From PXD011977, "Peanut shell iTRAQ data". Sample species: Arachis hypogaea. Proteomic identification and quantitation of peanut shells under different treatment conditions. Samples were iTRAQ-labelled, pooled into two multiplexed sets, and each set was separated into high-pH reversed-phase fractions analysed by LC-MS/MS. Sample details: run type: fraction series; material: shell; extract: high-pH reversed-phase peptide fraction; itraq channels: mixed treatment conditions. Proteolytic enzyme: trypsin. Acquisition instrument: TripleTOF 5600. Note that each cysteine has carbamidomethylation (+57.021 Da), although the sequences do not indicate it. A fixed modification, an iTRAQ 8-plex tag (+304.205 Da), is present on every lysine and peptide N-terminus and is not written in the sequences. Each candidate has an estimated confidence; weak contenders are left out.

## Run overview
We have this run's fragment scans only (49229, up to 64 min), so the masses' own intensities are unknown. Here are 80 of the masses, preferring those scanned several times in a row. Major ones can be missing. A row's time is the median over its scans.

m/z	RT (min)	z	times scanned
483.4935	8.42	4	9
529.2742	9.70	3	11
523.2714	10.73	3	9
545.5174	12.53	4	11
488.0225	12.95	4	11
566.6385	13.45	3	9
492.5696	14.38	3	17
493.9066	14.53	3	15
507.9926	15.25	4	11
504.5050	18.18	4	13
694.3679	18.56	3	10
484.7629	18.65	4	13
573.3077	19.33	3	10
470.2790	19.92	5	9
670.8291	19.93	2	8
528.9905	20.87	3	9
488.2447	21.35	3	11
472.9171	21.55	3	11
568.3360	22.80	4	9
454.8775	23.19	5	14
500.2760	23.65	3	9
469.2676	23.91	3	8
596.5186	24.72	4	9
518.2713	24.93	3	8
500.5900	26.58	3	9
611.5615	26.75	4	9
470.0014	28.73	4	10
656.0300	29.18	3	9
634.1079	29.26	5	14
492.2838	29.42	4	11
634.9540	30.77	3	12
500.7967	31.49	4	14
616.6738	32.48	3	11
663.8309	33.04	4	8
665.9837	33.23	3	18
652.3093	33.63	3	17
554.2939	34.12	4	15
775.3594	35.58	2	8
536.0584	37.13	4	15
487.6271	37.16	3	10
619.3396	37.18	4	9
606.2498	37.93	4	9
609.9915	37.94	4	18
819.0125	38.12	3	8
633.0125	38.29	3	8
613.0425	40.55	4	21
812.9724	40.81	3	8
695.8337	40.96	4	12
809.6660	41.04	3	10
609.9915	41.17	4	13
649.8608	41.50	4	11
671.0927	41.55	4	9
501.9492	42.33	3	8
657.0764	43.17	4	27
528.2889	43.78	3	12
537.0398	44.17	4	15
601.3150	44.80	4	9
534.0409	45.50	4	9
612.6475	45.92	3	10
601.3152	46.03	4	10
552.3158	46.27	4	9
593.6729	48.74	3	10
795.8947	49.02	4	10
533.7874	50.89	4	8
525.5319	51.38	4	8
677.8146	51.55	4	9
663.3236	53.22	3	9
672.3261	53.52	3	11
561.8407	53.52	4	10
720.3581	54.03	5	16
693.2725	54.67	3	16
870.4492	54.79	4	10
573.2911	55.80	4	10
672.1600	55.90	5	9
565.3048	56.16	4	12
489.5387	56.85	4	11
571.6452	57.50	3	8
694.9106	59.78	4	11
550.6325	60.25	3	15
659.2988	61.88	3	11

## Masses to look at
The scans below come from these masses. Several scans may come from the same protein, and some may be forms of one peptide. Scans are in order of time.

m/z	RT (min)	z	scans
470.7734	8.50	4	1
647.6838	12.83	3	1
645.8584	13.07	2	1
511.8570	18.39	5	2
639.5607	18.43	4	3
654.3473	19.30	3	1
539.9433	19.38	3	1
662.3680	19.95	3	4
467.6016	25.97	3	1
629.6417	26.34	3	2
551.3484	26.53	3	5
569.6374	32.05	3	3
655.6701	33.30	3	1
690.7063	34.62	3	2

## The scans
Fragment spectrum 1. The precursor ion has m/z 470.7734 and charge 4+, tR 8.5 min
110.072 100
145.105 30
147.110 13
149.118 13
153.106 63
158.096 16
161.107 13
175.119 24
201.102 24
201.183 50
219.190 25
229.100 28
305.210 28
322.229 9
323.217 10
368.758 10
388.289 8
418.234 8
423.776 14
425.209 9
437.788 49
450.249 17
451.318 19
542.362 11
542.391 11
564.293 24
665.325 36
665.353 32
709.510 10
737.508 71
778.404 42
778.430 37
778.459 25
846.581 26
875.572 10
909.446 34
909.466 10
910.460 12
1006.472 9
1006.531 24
Suggested sequence: KHPMLTNQFR [99%]
Source protein: NADH dehydrogenase [ubiquinone] 1 beta subcomplex subunit 3-B (Ahy_B01g056262, A0A445AYL7)
Assignments:
- 110.072: imm. H
- 158.096: y1-NH3
- 175.119: y1
- 229.100: int PM
- 305.210: cleaved tag
- 437.788: b2 2+
- 450.249: y3
- 564.293: y4
- 665.325: y5
- 709.510: a1
- 737.508: b1
- 778.430: y6
- 846.581: a2
- 909.466: y7
- 1006.531: y8

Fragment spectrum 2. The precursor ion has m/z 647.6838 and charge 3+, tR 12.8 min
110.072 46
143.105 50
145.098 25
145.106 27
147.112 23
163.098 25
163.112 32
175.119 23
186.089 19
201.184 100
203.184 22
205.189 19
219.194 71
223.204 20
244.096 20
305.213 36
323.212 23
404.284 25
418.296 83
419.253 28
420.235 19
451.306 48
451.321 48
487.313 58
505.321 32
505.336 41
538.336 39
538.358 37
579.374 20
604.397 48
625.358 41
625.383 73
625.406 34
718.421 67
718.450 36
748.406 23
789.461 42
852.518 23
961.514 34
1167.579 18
Suggested sequence: LSVNAGDQNLSSK [99%]
Source protein: Xylulose kinase (Ahy_A07g033302, A0A445C8W8)
Assignments:
- 244.096: int AGD
- 305.213: cleaved tag
- 418.296: b1
- 451.321: y1
- 487.313: b2-H2O
- 505.336: b2
- 538.358: y2
- 604.397: b3
- 625.383: y3
- 718.450: b4
- 789.461: b5
- 852.518: y5
- 961.514: b7

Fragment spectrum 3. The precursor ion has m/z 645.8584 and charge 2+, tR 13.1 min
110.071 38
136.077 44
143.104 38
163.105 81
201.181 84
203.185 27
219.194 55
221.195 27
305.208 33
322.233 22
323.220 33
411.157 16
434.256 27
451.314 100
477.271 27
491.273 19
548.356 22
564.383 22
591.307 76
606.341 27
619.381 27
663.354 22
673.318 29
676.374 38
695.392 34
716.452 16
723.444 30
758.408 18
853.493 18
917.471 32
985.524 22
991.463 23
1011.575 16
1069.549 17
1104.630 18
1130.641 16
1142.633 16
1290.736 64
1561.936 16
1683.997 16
Suggested sequence: unassigned

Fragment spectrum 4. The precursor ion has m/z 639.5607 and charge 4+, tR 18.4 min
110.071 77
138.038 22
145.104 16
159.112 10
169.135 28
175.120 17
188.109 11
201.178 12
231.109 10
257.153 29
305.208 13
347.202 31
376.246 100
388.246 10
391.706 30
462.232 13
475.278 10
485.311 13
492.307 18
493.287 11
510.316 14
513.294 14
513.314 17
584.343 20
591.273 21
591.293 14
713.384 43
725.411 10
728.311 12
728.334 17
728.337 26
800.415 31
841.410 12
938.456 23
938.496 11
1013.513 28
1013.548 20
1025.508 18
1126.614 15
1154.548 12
Suggested sequence: AHAESVNLQFESPLHEDTAR [99%]
Source protein: aspartate-semialdehyde dehydrogenase (Ahy_A03g010781, A0A445DNJ6)
Assignments:
- 110.071: imm. H
- 175.120: y1
- 257.153: b2 2+
- 305.208: cleaved tag
- 347.202: y3
- 376.246: b1
- 391.706: b5-H2O 2+
- 462.232: y4
- 485.311: a2
- 513.314: b2
- 584.343: b3
- 591.273: y5
- 713.384: b4
- 728.334: y6
- 800.415: b5
- 841.410: y7
- 938.456: y8
- 1013.548: b7
- 1025.508: y9
- 1126.614: b8
- 1154.548: y10

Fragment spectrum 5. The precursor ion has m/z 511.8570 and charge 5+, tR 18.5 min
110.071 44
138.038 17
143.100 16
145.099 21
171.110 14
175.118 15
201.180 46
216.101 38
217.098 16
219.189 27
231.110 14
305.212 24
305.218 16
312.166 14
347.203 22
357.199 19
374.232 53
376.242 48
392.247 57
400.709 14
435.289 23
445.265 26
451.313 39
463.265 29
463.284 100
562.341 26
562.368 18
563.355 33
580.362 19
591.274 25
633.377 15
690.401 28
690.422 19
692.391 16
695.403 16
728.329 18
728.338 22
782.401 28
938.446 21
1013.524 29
Same neutral mass as scan 4, in a different charge state and at about the same time. The peaks in common include that scan's b1, y1, y3, y5, y6 and y8.
Suggested sequence: AHAESVNLQFESPLHEDTAR [90%]
Source protein: aspartate-semialdehyde dehydrogenase (Ahy_A03g010781, A0A445DNJ6)
Assignments:
- 110.071: imm. H
- 175.118: y1
- 305.212: cleaved tag
- 347.203: y3
- 357.199: b4 2+
- 376.242: b1
- 400.709: b5 2+
- 591.274: y5
- 728.329: y6
- 782.401: b5-H2O
- 938.446: y8
- 1013.524: b7

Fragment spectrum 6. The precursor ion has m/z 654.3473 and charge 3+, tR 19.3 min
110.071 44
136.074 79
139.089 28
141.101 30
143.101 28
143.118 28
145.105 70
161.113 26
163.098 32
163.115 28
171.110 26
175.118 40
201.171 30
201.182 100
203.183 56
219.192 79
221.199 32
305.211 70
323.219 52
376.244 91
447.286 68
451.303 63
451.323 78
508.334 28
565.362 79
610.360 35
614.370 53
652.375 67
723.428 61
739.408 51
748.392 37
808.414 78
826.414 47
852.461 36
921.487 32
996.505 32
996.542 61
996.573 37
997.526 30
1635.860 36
Suggested sequence: AAYESLGIEASGGK [99%]
Source protein: Nuclear pore protein (Ahy_A08g040229, A0A445BYJ1)
Assignments:
- 136.074: imm. Y
- 143.118: int LG-CO
- 171.110: int LG
- 305.211: cleaved tag
- 376.244: b1
- 447.286: b2
- 451.323: y1
- 508.334: y2
- 565.362: y3
- 610.360: b3
- 652.375: y4
- 723.428: y5
- 739.408: b4
- 808.414: b5-H2O
- 826.414: b5
- 852.461: y6
- 921.487: b6-H2O
- 996.542: b7

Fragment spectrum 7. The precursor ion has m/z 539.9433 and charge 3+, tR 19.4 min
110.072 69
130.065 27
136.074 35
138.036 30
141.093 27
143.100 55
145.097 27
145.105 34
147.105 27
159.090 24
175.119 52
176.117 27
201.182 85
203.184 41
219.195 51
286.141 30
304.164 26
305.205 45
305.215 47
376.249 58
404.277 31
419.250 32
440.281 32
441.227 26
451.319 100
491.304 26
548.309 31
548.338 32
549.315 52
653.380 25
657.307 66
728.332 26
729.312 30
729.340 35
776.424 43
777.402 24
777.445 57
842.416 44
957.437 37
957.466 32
Suggested sequence: NELDLMPYYR [90%]; or WGIDLASEHER via the M+1 peak [5%]
Source protein: Phospholipid-transporting ATPase (Ahy_A08g040458, A0A445BZ95)
Assignments, assuming the first:
- 136.074: imm. Y
- 175.119: y1
- 305.215: cleaved tag
- 419.250: b1
- 548.309: b2
- 729.340: y5
- 776.424: b4
- 842.416: y6
- 957.437: y7

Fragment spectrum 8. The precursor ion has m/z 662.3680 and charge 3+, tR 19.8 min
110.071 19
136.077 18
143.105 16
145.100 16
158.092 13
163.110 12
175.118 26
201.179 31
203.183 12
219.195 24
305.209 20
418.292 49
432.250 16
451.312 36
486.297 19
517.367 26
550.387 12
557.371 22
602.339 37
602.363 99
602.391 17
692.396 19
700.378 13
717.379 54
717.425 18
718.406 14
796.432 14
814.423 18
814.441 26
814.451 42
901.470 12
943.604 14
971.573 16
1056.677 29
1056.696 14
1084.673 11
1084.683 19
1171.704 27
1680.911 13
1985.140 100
Suggested sequence: MENYMALLIGLLGSR [60%]; or VLVFLDDVDDVK [10%]
Source protein: RING-type E3 ubiquitin transferase (Ahy_A07g034162, A0A445CB31), if the peptide is right
Assignments, assuming the first:
- 136.077: imm. Y
- 158.092: y1-NH3
- 175.118: y1
- 305.209: cleaved tag
- 432.250: y4
- 602.363: y6

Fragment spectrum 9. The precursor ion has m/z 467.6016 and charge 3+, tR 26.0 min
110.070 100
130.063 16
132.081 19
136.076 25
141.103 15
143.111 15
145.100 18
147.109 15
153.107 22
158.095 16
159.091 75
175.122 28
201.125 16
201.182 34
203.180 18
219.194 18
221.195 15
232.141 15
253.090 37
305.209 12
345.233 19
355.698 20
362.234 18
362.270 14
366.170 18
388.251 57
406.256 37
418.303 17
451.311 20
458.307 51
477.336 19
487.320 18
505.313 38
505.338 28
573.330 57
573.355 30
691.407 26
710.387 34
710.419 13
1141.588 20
Suggested sequence: TVWHDLIGR [99%]
Source protein: Uncharacterized protein (Ahy_B04g071443, A0A444ZKQ4)
Assignments:
- 110.070: imm. H
- 158.095: y1-NH3
- 159.091: imm. W
- 175.122: y1
- 232.141: y2
- 253.090: int HD
- 305.209: cleaved tag
- 345.233: y3
- 355.698: y6 2+
- 366.170: int HDL
- 406.256: b1
- 458.307: y4
- 477.336: a2
- 487.320: b2-H2O
- 505.338: b2
- 573.330: y5
- 691.407: b3
- 710.387: y6

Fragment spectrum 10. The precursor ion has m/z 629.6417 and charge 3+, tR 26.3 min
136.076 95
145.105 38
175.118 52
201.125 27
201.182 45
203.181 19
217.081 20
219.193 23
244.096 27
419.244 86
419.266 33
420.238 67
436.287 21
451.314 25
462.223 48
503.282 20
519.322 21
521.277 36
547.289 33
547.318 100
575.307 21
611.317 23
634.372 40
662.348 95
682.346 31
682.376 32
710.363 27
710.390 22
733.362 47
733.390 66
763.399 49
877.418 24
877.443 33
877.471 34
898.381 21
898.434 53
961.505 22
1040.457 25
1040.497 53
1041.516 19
Suggested sequence: NQYSQDLASLASER via the M+1 peak [95%]
Source protein: Protein CROWDED NUCLEI (Ahy_B01g053193, A0A445ARD3)
Assignments:
- 136.076: imm. Y
- 175.118: y1
- 201.125: int SL
- 217.081: int SE
- 244.096: int QD
- 419.266: b1
- 462.223: y4
- 519.322: a2
- 547.318: b2
- 575.307: y5
- 662.348: y6
- 682.376: a3
- 710.390: b3
- 733.390: y7
- 961.505: y9
- 1040.497: b6
- 1041.516: b6 isotope

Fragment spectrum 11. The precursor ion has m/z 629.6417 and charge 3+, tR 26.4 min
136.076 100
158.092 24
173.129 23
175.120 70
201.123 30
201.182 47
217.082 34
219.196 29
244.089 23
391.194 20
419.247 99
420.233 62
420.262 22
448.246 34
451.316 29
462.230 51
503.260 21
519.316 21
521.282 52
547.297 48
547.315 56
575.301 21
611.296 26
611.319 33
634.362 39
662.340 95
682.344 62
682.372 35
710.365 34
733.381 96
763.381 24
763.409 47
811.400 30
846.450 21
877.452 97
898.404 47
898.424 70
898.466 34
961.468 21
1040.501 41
Suggested sequence: NQYSQDLASLASER via the M+1 peak [98%]
Source protein: Protein CROWDED NUCLEI (Ahy_B01g053193, A0A445ARD3)
Assignments:
- 136.076: imm. Y
- 158.092: y1-NH3
- 173.129: int SL-CO
- 175.120: y1
- 201.123: int SL
- 217.082: int SE
- 244.089: int QD
- 391.194: y3
- 419.247: b1
- 462.230: y4
- 519.316: a2
- 547.315: b2
- 575.301: y5
- 662.340: y6
- 682.372: a3
- 710.365: b3
- 733.381: y7
- 846.450: y8
- 961.468: y9
- 1040.501: b6

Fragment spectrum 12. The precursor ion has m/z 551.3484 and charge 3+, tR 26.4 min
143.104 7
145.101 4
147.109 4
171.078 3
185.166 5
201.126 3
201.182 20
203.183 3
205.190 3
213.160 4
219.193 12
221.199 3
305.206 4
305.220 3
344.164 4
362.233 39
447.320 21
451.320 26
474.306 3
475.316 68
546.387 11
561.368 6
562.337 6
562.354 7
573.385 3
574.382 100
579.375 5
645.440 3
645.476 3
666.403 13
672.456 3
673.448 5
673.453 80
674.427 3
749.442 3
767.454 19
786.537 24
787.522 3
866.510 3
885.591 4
Suggested sequence: GIVVLVTSQK [99%]
Source protein: UPF0603 protein (Ahy_B09g096649, A0A444XLM2)
Assignments:
- 185.166: int IV-CO
- 201.126: int VT
- 213.160: int IV
- 305.206: cleaved tag
- 362.233: b1
- 447.320: a2
- 451.320: y1
- 475.316: b2
- 546.387: a3
- 561.368: y2-H2O
- 562.354: y2-NH3
- 574.382: b3
- 579.375: y2
- 666.403: y3
- 673.453: b4
- 749.442: y4-H2O
- 767.454: y4
- 786.537: b5

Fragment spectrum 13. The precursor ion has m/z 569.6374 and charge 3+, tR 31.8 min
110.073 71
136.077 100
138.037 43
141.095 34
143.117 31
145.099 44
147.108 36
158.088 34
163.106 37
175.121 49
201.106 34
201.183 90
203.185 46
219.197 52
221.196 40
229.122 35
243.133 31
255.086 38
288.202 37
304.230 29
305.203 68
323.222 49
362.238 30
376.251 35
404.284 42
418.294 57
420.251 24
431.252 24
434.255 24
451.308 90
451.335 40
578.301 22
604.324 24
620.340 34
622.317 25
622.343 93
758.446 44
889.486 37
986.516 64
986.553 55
Suggested sequence: STEVPMIEVELR [99%]
Source protein: Uncharacterized protein (Ahy_B04g071443, A0A444ZKQ4)
Assignments:
- 158.088: y1-NH3
- 175.121: y1
- 288.202: y2
- 604.324: b3-H2O
- 622.343: b3
- 758.446: y6
- 889.486: y7
- 986.516: y8

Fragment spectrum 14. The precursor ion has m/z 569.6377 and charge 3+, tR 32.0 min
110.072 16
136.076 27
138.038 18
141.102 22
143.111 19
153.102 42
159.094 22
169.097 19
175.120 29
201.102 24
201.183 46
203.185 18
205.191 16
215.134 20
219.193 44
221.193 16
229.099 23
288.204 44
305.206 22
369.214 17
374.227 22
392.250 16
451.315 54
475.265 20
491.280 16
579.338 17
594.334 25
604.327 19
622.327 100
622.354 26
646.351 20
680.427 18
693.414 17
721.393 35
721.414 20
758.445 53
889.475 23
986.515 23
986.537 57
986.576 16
Same precursor as scan 13 and at about the same time. Shared peaks include scan 13's y1, y2, y6, y7 and y8.
Suggested sequence: STEVPMIEVELR [99%]
Source protein: Uncharacterized protein (Ahy_B04g071443, A0A444ZKQ4)
Assignments:
- 175.120: y1
- 288.204: y2
- 392.250: b1
- 475.265: b2-H2O
- 594.334: a3
- 604.327: b3-H2O
- 622.327: b3
- 693.414: a4
- 721.393: b4
- 758.445: y6
- 889.475: y7
- 986.537: y8

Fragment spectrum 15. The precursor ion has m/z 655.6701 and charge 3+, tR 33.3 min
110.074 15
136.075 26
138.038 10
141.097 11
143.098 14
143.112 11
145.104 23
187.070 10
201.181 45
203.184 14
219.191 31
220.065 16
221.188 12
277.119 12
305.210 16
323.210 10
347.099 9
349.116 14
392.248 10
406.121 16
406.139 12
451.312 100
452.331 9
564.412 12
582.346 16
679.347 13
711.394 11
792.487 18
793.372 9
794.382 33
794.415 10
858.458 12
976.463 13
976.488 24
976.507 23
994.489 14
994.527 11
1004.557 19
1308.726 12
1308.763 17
Suggested sequence: SETGDLSIFEMK [99%]
Source protein: Protein CROWDED NUCLEI (Ahy_B01g053193, A0A445ARD3)
Assignments:
- 305.210: cleaved tag
- 451.312: y1
- 582.346: y2
- 679.347: b4
- 711.394: y3
- 794.382: b5
- 858.458: y4
- 976.488: b7-H2O
- 994.489: b7

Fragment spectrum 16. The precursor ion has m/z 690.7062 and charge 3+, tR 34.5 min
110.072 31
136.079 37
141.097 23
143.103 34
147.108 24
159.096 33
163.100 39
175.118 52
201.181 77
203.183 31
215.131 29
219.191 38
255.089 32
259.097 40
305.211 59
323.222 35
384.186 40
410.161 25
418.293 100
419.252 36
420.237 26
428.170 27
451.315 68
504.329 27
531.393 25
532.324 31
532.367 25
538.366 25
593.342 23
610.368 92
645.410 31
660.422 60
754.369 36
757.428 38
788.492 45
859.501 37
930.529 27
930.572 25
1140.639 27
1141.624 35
Suggested sequence: LLEQAAPSAQFPPLQR [99%]
Source protein: Nuclear pore protein (Ahy_A08g040229, A0A445BYJ1)
Assignments:
- 175.118: y1
- 305.211: cleaved tag
- 384.186: int PSAQ
- 418.293: b1
- 531.393: b2
- 593.342: y5-NH3
- 610.368: y5
- 660.422: b3
- 757.428: y6
- 788.492: b4
- 859.501: b5
- 930.572: b6
- 1140.639: y10
- 1141.624: y10 isotope

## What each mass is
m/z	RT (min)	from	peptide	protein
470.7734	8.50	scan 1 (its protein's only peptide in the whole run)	KHPMLTNQFR	NADH dehydrogenase [ubiquinone] 1 beta subcomplex subunit 3-B (A0A445AYL7) (rests on one peptide)
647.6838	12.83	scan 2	LSVNAGDQNLSSK	Xylulose kinase (A0A445C8W8)
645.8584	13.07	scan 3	unknown	-
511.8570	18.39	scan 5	AHAESVNLQFESPLHEDTAR	aspartate-semialdehyde dehydrogenase (A0A445DNJ6)
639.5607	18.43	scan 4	AHAESVNLQFESPLHEDTAR	aspartate-semialdehyde dehydrogenase (A0A445DNJ6)
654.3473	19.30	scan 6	AAYESLGIEASGGK	Nuclear pore protein (A0A445BYJ1)
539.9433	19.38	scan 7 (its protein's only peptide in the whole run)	NELDLMPYYR	Phospholipid-transporting ATPase (A0A445BZ95) (rests on one peptide)
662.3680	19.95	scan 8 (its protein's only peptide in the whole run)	MENYMALLIGLLGSR (uncertain)	RING-type E3 ubiquitin transferase (A0A445CB31), if the peptide is right (rests on one peptide)
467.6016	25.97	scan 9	TVWHDLIGR	Uncharacterized protein (A0A444ZKQ4)
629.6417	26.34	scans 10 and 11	NQYSQDLASLASER via the M+1 peak	Protein CROWDED NUCLEI (A0A445ARD3)
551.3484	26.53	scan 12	GIVVLVTSQK	UPF0603 protein (A0A444XLM2)
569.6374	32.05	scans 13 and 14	STEVPMIEVELR	Uncharacterized protein (A0A444ZKQ4)
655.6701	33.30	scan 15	SETGDLSIFEMK	Protein CROWDED NUCLEI (A0A445ARD3)
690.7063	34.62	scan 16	LLEQAAPSAQFPPLQR	Nuclear pore protein (A0A445BYJ1)

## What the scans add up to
- Scans 6 and 16: 2 peptides of Nuclear pore protein (Ahy_A08g040229, A0A445BYJ1). These scans cover residues 19-34 and 233-246 of its 858 residues.
- Scans 9, 13 and 14: 2 peptides of Uncharacterized protein (Ahy_B04g071443, A0A444ZKQ4). These scans cover residues 55-63 and 113-124 of its 231 residues.
- Scans 10, 11 and 15: 2 peptides of Protein CROWDED NUCLEI (Ahy_B01g053193, A0A445ARD3). These scans cover residues 488-499 and 576-589 of its 1037 residues.